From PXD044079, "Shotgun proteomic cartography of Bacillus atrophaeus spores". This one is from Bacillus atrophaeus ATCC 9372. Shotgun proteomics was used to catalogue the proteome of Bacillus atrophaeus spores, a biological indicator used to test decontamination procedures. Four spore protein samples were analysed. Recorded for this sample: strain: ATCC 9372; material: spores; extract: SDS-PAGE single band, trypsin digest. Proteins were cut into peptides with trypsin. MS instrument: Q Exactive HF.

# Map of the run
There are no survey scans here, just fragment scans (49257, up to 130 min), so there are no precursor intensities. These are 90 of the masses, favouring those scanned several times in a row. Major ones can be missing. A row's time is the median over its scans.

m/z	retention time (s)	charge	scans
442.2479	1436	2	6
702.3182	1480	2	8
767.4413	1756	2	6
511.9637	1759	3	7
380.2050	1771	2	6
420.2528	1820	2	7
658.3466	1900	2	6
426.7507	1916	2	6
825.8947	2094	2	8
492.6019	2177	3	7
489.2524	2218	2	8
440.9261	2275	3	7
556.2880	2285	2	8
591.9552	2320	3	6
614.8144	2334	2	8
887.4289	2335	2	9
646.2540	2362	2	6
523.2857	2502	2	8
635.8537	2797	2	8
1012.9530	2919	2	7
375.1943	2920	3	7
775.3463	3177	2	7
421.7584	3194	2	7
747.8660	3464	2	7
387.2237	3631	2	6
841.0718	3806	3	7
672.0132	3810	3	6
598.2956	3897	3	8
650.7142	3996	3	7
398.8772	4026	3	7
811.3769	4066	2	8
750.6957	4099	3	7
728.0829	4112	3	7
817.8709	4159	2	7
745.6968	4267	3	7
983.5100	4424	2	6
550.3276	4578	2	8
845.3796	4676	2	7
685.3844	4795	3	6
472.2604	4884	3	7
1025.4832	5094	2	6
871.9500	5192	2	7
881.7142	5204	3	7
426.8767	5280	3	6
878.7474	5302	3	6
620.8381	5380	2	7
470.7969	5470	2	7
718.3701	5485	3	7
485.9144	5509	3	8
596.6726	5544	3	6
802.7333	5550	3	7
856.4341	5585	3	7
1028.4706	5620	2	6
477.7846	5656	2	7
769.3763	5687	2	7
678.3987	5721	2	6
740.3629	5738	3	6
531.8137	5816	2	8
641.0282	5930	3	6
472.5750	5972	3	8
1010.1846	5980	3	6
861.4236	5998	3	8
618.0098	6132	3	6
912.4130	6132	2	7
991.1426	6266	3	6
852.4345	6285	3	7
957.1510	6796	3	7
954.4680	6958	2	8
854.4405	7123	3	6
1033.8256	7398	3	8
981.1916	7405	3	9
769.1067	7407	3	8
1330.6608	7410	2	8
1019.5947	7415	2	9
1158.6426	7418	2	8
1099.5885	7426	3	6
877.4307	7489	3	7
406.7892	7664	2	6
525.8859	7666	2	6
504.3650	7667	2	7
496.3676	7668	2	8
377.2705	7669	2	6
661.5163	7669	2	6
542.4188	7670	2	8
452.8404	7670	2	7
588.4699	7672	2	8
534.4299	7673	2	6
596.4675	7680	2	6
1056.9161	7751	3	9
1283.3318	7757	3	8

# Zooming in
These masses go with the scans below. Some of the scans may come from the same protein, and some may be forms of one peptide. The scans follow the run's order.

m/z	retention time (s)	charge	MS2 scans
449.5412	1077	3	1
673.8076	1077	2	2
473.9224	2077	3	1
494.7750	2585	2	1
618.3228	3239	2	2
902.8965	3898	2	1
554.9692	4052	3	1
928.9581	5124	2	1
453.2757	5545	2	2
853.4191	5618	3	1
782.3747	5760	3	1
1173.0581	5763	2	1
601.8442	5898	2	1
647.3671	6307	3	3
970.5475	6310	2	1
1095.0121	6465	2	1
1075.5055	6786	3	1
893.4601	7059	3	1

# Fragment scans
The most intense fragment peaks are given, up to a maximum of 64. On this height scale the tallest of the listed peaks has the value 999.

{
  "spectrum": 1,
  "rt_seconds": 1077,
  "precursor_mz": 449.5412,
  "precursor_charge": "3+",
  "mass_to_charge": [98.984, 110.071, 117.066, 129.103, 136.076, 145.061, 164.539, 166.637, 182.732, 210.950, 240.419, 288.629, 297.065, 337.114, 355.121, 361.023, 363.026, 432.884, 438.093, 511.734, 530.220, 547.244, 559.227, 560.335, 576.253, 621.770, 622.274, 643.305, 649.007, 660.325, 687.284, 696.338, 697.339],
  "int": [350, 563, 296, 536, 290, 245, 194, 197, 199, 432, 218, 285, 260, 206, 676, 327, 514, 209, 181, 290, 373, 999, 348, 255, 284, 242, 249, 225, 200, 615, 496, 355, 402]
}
Assignments: 547.244 is y4, 660.325 is y5, 145.061 is b2, 559.227 is b6, 687.284 is b7, 530.220 is y4-NH3, 643.305 is y5-NH3, 511.734 is y9-NH3++, 621.770 is y11-NH3++, 117.066 is a2, 110.071 is immonium H, 136.076 is immonium Y, 622.274 is y11-NH3++ isotope
Proposed sequence: SGYHGGQIEREN 90%

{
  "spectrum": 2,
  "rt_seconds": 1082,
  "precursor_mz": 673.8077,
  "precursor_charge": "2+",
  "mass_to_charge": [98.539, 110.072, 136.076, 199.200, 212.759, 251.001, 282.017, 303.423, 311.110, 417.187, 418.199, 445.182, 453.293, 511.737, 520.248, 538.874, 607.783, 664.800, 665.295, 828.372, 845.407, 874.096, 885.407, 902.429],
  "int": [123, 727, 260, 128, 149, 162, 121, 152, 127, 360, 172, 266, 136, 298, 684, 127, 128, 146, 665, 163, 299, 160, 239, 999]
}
Assignments: 418.199 is y3, 845.407 is y7, 902.429 is y8, 520.248 is y9++, 445.182 is b4, 607.783 is b11++, 885.407 is y8-NH3, 511.737 is y9-NH3++, 417.187 is a4, 664.800 is precursor-H2O++, 665.295 is precursor-NH3++, 110.072 is immonium H, 136.076 is immonium Y
Proposed sequence: SGYHGGQIEREN 90%

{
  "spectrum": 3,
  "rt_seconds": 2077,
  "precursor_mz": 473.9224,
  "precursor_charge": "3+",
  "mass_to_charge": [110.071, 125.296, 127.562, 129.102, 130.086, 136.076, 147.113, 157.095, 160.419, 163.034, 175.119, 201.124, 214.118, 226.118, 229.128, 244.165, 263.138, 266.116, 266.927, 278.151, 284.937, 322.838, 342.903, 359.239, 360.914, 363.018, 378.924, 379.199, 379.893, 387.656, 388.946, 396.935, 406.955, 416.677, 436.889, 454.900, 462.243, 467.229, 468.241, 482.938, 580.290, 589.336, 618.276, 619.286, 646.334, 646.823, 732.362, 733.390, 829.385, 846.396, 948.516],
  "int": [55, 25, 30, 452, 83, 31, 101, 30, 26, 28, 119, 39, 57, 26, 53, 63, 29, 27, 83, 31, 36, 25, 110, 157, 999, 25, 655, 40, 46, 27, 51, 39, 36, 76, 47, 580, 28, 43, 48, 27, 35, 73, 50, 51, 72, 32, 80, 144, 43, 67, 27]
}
Assignments: 147.113 is y1, 278.151 is y2, 379.199 is y3, 589.336 is y5, 733.390 is y7, 948.516 is y9, 646.334 is y12++, 129.102 is y1-H2O, 130.086 is y1-NH3, 226.118 is b2-H2O, 468.241 is precursor-NH3+++
Proposed sequence: KDDISKGSPITMK 90%

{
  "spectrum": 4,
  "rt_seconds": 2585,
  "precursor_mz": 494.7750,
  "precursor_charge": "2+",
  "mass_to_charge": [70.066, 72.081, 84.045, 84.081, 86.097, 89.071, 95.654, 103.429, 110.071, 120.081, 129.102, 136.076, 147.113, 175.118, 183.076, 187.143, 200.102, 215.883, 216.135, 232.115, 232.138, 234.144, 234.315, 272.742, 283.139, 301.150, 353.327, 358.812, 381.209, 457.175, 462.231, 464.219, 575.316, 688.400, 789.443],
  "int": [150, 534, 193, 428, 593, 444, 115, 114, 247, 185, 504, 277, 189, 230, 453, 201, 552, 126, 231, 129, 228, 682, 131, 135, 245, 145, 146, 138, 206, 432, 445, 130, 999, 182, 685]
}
Assignments: 175.118 is y1, 232.138 is y2, 462.231 is y4, 575.316 is y5, 688.400 is y6, 789.443 is y7, 200.102 is b2, 301.150 is b3, 183.076 is b2-NH3, 283.139 is b3-H2O, 84.045 is immonium E-H2O, 86.097 is immonium L/I
Proposed sequence: AQTILTEGR 99%

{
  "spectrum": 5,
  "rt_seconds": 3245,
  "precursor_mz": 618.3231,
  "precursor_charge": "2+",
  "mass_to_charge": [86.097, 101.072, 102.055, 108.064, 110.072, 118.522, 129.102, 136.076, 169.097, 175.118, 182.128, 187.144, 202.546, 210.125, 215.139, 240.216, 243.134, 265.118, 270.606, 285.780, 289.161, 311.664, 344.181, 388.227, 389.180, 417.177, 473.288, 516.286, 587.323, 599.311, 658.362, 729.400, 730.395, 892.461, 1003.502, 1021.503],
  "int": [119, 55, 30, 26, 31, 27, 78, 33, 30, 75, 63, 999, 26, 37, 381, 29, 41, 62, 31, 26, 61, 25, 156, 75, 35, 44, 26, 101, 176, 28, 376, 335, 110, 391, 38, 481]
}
Assignments: 175.118 is y1, 289.161 is y3, 388.227 is y4, 516.286 is y5, 587.323 is y6, 658.362 is y7, 729.400 is y8, 892.461 is y9, 1021.503 is y10, 215.139 is b2, 344.181 is b3, 187.144 is a2, 243.134 is internal-IE, 86.097 is immonium L/I, 101.072 is immonium Q, 102.055 is immonium E, 136.076 is immonium Y
Proposed sequence: TIEYAAAQVGGR 99%

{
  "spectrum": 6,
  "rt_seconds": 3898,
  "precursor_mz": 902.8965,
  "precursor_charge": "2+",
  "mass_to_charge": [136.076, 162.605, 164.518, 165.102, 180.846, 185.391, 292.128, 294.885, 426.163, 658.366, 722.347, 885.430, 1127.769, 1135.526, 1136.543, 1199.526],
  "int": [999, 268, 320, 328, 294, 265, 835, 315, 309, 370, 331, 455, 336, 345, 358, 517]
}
Assignments: 722.347 is y6, 885.430 is y7, 1199.526 is y10, 292.128 is b2, 136.076 is immonium Y
Proposed sequence: YQENAADQYGM[+15.9949]ELTR 90%

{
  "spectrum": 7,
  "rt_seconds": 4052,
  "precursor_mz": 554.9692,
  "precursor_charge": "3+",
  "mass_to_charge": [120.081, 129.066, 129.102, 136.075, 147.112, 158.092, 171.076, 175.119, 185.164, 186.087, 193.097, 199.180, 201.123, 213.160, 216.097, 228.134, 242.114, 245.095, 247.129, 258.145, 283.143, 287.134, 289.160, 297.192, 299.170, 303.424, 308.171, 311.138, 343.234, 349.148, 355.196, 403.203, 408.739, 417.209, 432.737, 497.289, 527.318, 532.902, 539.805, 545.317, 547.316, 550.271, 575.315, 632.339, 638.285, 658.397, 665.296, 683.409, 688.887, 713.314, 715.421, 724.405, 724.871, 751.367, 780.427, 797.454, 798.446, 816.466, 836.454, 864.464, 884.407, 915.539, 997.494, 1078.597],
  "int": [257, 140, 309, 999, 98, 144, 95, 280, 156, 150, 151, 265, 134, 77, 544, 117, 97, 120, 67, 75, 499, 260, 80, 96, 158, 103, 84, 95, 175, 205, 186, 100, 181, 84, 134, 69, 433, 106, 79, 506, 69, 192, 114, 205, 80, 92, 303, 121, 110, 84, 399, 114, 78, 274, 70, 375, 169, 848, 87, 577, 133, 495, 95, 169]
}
Assignments: 175.119 is y1, 545.317 is y5, 658.397 is y6, 715.421 is y7, 816.466 is y8, 408.739 is y8++, 915.539 is y9, 1078.597 is y10, 539.805 is y10++, 575.315 is y11++, 632.339 is y12++, 688.887 is y13++, 724.405 is y14++, 216.097 is b2, 287.134 is b3, 158.092 is y1-NH3, 798.446 is y8-H2O, 129.066 is internal-GA, 186.087 is internal-NA, 201.123 is internal-VT, 228.134 is internal-LN, 258.145 is internal-VTG, 299.170 is internal-NAL, 349.148 is internal-NAY, 136.075 is immonium Y
Proposed sequence: TNALNAYVTGIGANKR 99%
Further peaks fit a co-eluting peptide: YFNGVPSPVK, charge 2, m/z 554.30; its peaks: 147.112 is y1, 311.138 is b2, 343.234 is y3, 527.318 is y5, 683.409 is y7, 797.454 is y8

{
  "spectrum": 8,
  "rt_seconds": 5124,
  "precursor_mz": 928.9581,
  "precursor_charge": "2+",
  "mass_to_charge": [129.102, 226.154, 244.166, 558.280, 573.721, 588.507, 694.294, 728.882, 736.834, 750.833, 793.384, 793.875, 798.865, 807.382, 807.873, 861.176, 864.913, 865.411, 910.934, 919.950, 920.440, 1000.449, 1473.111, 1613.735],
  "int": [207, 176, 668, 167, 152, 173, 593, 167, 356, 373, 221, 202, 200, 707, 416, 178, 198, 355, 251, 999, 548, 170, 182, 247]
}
Assignments: none
Proposed sequence: no peptide assigned

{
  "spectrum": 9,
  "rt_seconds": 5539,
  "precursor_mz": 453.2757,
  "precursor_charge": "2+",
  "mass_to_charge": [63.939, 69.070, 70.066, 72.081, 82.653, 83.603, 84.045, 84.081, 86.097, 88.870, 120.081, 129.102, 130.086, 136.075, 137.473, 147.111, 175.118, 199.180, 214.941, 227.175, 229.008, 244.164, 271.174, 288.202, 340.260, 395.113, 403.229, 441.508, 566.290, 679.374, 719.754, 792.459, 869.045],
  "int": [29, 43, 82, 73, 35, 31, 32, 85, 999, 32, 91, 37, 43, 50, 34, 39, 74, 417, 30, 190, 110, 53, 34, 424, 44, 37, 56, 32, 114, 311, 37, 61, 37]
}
Assignments: 175.118 is y1, 288.202 is y2, 403.229 is y3, 566.290 is y4, 679.374 is y5, 792.459 is y6, 227.175 is b2, 340.260 is b3, 271.174 is y2-NH3, 199.180 is a2, 86.097 is immonium L/I, 136.075 is immonium Y
Proposed sequence: ILLYDLR 99%

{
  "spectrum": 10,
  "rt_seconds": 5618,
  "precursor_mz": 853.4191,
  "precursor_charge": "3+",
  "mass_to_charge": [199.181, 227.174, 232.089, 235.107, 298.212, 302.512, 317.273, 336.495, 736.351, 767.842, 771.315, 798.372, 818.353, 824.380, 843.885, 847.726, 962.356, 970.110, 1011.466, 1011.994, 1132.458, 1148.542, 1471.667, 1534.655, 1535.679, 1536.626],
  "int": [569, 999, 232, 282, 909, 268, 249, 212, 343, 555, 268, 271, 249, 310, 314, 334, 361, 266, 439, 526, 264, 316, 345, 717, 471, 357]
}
Assignments: 1534.655 is y13, 767.842 is y13++, 824.380 is y14++, 227.174 is b2, 298.212 is b3, 199.181 is a2, 847.726 is precursor-NH3+++
Proposed sequence: ILALANEADIPADHVYEVNM[+15.9949]SEK 60%; alternatively anything else 40%

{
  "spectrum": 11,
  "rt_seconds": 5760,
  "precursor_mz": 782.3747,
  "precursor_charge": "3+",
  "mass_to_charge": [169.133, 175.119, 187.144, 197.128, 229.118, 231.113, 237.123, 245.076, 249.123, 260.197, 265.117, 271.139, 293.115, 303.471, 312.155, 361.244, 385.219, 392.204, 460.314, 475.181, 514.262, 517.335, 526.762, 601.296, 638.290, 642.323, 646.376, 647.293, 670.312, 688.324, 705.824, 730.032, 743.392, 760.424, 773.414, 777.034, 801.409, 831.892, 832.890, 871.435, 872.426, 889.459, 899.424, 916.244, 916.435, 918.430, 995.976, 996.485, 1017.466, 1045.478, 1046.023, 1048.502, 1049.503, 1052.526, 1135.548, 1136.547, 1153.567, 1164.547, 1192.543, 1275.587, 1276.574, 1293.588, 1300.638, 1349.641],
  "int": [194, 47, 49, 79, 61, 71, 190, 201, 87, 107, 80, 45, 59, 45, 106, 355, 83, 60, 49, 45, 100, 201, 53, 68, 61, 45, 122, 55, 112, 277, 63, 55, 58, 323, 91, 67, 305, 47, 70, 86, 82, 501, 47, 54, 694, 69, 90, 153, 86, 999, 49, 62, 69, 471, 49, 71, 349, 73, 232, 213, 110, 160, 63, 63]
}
Assignments: 260.197 is y2, 361.244 is y3, 460.314 is y4, 517.335 is y5, 646.376 is y6, 760.424 is y7, 889.459 is y8, 1052.526 is y9, 526.762 is y9++, 1153.567 is y10, 1300.638 is y11, 385.219 is b3, 514.262 is b4, 601.296 is b5, 688.324 is b6, 801.409 is b7, 916.435 is b8, 1045.478 is b9, 1192.543 is b10, 1293.588 is b11, 647.293 is b11++, 743.392 is y7-NH3, 872.426 is y8-NH3, 1135.548 is y10-H2O, 1136.547 is y10-NH3, 249.123 is b4-NH3++, 670.312 is b6-H2O, 392.204 is b7-H2O++, 899.424 is b8-NH3, 1275.587 is b11-H2O, 1276.574 is b11-NH3, 638.290 is b11-H2O++, 773.414 is a7, 1164.547 is a10, 229.118 is internal-ID, 237.123 is internal-TY-CO, 245.076 is internal-DE, 265.117 is internal-TY, 293.115 is internal-YE
Proposed sequence: RIDESSIDEFTYENEGVTLK 99%

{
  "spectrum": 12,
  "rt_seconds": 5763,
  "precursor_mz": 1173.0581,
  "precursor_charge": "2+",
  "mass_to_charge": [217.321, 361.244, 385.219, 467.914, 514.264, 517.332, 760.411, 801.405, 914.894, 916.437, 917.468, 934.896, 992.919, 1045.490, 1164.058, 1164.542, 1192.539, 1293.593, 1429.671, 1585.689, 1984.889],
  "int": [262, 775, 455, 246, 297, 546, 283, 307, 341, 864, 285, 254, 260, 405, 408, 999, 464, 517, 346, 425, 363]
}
Same neutral mass as scan 11, at another charge and at about the same time. Shared peaks include scan 11's b7, b8, b9, b10, b11, y3, y5 and y7.
Assignments: 361.244 is y3, 517.332 is y5, 760.411 is y7, 1429.671 is y12, 385.219 is b3, 514.264 is b4, 801.405 is b7, 916.437 is b8, 1045.490 is b9, 1192.539 is b10, 1293.593 is b11, 1585.689 is b13, 914.894 is b15++, 1984.889 is b17, 934.896 is b16-NH3++, 1164.058 is precursor-H2O++, 1164.542 is precursor-NH3++
Proposed sequence: RIDESSIDEFTYENEGVTLK 99%

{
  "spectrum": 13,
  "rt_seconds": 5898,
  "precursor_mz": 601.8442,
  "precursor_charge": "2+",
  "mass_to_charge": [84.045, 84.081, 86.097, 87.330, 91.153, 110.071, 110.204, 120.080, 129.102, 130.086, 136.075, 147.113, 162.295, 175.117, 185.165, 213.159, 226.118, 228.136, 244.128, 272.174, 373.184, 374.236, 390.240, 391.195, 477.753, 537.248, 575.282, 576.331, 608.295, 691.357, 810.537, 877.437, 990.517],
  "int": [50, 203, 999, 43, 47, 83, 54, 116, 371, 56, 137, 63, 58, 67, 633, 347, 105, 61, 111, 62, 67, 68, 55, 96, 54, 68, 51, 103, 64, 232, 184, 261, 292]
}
Assignments: 147.113 is y1, 374.236 is y3, 576.331 is y5, 691.357 is y6, 877.437 is y7, 990.517 is y8, 213.159 is b2, 129.102 is y1-H2O, 130.086 is y1-NH3, 244.128 is y2-NH3, 185.165 is a2, 84.081 is immonium K-NH3, 86.097 is immonium L/I
Proposed sequence: IVLWDTTLNK 99%

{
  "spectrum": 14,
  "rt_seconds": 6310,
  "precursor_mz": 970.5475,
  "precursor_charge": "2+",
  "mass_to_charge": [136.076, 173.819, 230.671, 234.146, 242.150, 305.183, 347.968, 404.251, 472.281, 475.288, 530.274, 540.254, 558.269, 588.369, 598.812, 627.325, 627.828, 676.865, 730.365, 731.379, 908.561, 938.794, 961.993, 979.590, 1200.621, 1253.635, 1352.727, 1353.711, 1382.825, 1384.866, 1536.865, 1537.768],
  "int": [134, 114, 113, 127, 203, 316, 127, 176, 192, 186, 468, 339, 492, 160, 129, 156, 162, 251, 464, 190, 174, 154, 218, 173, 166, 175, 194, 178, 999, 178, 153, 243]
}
Assignments: 234.146 is y2, 305.183 is y3, 404.251 is y4, 475.288 is y5, 588.369 is y6, 1382.825 is y14, 558.269 is b5, 598.812 is b11++, 1253.635 is b12, 627.325 is b12++, 1352.727 is b13, 676.865 is b13++, 1536.865 is b15, 540.254 is b5-H2O, 530.274 is a5, 242.150 is internal-AVA, 136.076 is immonium Y, 627.828 is b12++ isotope
Proposed sequence: YVASHPSIEVLGVIAVASK 90%

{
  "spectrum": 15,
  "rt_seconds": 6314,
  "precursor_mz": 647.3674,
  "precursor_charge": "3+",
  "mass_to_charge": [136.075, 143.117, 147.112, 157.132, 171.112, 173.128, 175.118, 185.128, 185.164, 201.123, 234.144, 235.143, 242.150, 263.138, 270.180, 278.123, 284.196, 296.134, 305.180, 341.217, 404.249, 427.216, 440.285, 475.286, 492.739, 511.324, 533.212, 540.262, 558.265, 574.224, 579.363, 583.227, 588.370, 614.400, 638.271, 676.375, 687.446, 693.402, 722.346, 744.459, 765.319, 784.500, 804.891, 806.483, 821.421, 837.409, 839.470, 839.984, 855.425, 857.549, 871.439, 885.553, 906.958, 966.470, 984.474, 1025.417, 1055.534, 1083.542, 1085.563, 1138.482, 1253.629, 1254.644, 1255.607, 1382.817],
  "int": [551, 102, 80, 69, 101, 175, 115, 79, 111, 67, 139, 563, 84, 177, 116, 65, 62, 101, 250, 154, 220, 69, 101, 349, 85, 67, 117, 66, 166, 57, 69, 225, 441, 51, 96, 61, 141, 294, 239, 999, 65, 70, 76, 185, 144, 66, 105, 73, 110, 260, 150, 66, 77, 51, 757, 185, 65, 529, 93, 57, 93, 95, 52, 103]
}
Same neutral mass as scan 14, at another charge and at about the same time. The peaks in common include scan 14's b5, y2, y3, y4, y5, y6 and y14.
Assignments: 147.112 is y1, 234.144 is y2, 305.180 is y3, 404.249 is y4, 475.286 is y5, 588.370 is y6, 687.446 is y7, 744.459 is y8, 857.549 is y9, 1382.817 is y14, 839.470 is y17++, 263.138 is b2, 558.265 is b5, 855.425 is b8, 984.474 is b9, 492.739 is b9++, 1083.542 is b10, 540.262 is b5-H2O, 966.470 is b9-H2O, 235.143 is a2, 143.117 is internal-VA-CO, 157.132 is internal-IA-CO, 171.112 is internal-VA, 173.128 is internal-SI-CO, 185.128 is internal-IA, 201.123 is internal-SI, 242.150 is internal-AVA, 270.180 is internal-VLG, 278.123 is internal-ASH-H2O, 284.196 is internal-VIA, 296.134 is internal-ASH, 341.217 is internal-GVIA, 427.216 is internal-PSIE, 136.075 is immonium Y
Proposed sequence: YVASHPSIEVLGVIAVASK 99%

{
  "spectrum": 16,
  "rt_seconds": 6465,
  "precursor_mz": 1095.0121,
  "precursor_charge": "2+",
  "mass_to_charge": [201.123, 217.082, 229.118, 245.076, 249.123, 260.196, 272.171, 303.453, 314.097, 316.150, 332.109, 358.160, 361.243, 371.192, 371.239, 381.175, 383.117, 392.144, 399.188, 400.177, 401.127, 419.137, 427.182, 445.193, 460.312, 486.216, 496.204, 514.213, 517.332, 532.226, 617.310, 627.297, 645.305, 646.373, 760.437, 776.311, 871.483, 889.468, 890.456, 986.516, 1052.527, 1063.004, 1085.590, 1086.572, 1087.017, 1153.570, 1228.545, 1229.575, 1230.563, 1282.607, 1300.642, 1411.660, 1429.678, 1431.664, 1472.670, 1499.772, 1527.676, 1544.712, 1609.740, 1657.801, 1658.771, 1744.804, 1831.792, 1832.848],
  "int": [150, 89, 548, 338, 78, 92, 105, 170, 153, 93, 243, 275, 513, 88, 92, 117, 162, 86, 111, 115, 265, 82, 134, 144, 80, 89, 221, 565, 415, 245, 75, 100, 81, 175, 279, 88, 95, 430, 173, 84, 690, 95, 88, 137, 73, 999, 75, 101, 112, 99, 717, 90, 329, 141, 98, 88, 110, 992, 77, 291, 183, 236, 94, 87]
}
Relative to scan 12, this peptide measures about 156.09 Da lighter. The peaks in common include scan 12's y3, y5 and y12. Shifted by that mass: scan 12's b7 to 645.305 (b6 here).
Assignments: 260.196 is y2, 361.243 is y3, 460.312 is y4, 517.332 is y5, 646.373 is y6, 889.468 is y8, 1052.527 is y9, 1153.570 is y10, 1300.642 is y11, 1429.678 is y12, 1544.712 is y13, 1657.801 is y14, 1744.804 is y15, 229.118 is b2, 358.160 is b3, 445.193 is b4, 532.226 is b5, 645.305 is b6, 1411.660 is y12-H2O, 1527.676 is y13-NH3, 427.182 is b4-H2O, 514.213 is b5-H2O, 627.297 is b6-H2O, 201.123 is a2, 617.310 is a6, 217.082 is internal-ES, 245.076 is internal-DE, 249.123 is internal-FT, 314.097 is internal-DES-H2O, 316.150 is internal-SID, 332.109 is internal-DES, 392.144 is internal-DEF, 419.137 is internal-DESS
Proposed sequence: IDESSIDEFTYENEGVTLK 99%

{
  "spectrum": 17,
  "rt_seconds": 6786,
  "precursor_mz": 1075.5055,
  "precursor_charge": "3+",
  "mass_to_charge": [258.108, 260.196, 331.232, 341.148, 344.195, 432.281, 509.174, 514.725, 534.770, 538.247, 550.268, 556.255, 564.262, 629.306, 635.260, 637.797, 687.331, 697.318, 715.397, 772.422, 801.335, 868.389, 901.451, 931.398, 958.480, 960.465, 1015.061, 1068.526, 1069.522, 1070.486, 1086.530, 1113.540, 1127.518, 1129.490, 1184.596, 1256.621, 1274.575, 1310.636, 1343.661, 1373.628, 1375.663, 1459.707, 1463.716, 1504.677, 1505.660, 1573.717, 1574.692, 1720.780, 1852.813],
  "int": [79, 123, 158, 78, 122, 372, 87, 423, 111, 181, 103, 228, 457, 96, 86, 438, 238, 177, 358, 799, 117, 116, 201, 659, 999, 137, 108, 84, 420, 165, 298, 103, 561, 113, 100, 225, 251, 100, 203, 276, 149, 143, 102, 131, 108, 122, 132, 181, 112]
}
Assignments: 260.196 is y2, 331.232 is y3, 432.281 is y4, 715.397 is y7, 772.422 is y8, 901.451 is y9, 958.480 is y10, 1086.530 is y11, 1343.661 is y14, 1573.717 is y16, 1720.780 is y17, 556.255 is b5, 931.398 is b8, 514.725 is b9++, 1127.518 is b10, 564.262 is b10++, 1274.575 is b11, 637.797 is b11++, 687.331 is b12++, 1504.677 is b13, 1068.526 is y11-H2O, 1069.522 is y11-NH3, 534.770 is y11-H2O++, 538.247 is b5-H2O, 344.195 is internal-PVF
Proposed sequence: M[+15.9949]IHSAPYDPVFVMFDDSGLQGEGPGETALK 99%

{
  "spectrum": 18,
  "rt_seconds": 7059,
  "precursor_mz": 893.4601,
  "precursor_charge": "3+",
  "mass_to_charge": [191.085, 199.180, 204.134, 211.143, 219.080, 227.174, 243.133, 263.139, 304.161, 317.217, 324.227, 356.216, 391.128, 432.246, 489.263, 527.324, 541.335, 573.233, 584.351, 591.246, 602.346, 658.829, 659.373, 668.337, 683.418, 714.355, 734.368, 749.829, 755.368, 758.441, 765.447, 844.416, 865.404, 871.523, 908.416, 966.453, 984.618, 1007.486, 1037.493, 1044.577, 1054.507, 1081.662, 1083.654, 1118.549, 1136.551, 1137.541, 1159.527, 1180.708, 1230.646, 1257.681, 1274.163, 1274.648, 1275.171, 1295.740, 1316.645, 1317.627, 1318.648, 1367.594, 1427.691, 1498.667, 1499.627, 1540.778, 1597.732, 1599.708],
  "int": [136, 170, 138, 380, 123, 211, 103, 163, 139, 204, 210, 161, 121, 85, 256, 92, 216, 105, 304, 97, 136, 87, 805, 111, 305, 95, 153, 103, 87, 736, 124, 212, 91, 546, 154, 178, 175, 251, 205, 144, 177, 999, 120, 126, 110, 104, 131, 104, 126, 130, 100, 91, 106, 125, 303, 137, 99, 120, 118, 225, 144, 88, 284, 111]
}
Assignments: 204.134 is y2, 317.217 is y3, 432.246 is y4, 489.263 is y5, 602.346 is y6, 659.373 is y7, 758.441 is y8, 871.523 is y9, 984.618 is y10, 1081.662 is y11, 541.335 is y11++, 1180.708 is y12, 1295.740 is y13, 1044.577 is y19++, 1230.646 is y23++, 1274.163 is y24++, 219.080 is b2, 391.128 is b4, 591.246 is b6, 1498.667 is b13, 749.829 is b13++, 1597.732 is b14, 584.351 is y6-H2O, 573.233 is b6-H2O, 191.085 is a2, 199.180 is internal-LI-CO, 211.143 is internal-PL, 227.174 is internal-LI, 263.139 is internal-VY, 324.227 is internal-PLI
Proposed sequence: MSGDTVYC[+57.0215]LDKLDVPLIVGIGDIGK 99%

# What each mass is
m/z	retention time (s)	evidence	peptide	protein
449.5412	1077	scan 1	SGYHGGQIEREN	Stage V sporulation germinant protein (A0ABM5LYZ0)
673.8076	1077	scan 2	SGYHGGQIEREN	Stage V sporulation germinant protein (A0ABM5LYZ0)
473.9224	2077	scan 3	KDDISKGSPITMK	Stage V sporulation germinant protein (A0ABM5LYZ0)
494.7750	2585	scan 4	AQTILTEGR	Response regulator aspartate phosphatase (A0ABM5M528)
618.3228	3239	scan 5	TIEYAAAQVGGR	Stage V sporulation germinant protein (A0ABM5LYZ0)
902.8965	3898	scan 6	YQENAADQYGM[+15.9949]ELTR	Membrane metalloprotease (A0ABM5LUM2)
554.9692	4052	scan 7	TNALNAYVTGIGANKR	Membrane metalloprotease (A0ABM5LUM2)
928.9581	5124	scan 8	unassigned	-
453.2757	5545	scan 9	ILLYDLR	Response regulator aspartate phosphatase (A0ABM5M528)
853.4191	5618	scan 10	ILALANEADIPADHVYEVNM[+15.9949]SEK (uncertain)	Membrane metalloprotease (A0ABM5LUM2), if the peptide is right
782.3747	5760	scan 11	RIDESSIDEFTYENEGVTLK	Biotin carboxyl carrier protein of acetyl-CoA carboxylase (A0ABM5LYV8)
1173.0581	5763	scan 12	RIDESSIDEFTYENEGVTLK	Biotin carboxyl carrier protein of acetyl-CoA carboxylase (A0ABM5LYV8)
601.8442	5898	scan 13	IVLWDTTLNK	Membrane metalloprotease (A0ABM5LUM2)
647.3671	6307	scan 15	YVASHPSIEVLGVIAVASK	Stage V sporulation germinant protein (A0ABM5LYZ0)
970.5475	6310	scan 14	YVASHPSIEVLGVIAVASK	Stage V sporulation germinant protein (A0ABM5LYZ0)
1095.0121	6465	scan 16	IDESSIDEFTYENEGVTLK	Biotin carboxyl carrier protein of acetyl-CoA carboxylase (A0ABM5LYV8)
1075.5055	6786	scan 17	M[+15.9949]IHSAPYDPVFVMFDDSGLQGEGPGETALK	Stage V sporulation germinant protein (A0ABM5LYZ0)
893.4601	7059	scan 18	MSGDTVYC[+57.0215]LDKLDVPLIVGIGDIGK	Stage V sporulation germinant protein (A0ABM5LYZ0)

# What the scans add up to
- Scans 1, 2, 3, 5, 14, 15, 17 and 18: 6 peptides of Stage V sporulation germinant protein (BATR1942_09975, A0ABM5LYZ0). These scans cover residues 20-31, 51-99, 136-160, 164-176 and 185-196 of its 196 residues.
- Scans 4 and 9: 2 peptides of Response regulator aspartate phosphatase (BATR1942_20635, A0ABM5M528). These scans cover residues 61-67 and 272-280 of its 370 residues.
- Scans 6, 7 and 13: 3 peptides of Membrane metalloprotease (BATR1942_02755, A0ABM5LUM2). These scans cover residues 240-265 and 355-369 of its 430 residues. Scan 10 may belong here too.
- Scans 11, 12 and 16: 2 peptides of Biotin carboxyl carrier protein of acetyl-CoA carboxylase (BATR1942_10490, A0ABM5LYV8). These scans cover residues 13-32 of its 157 residues.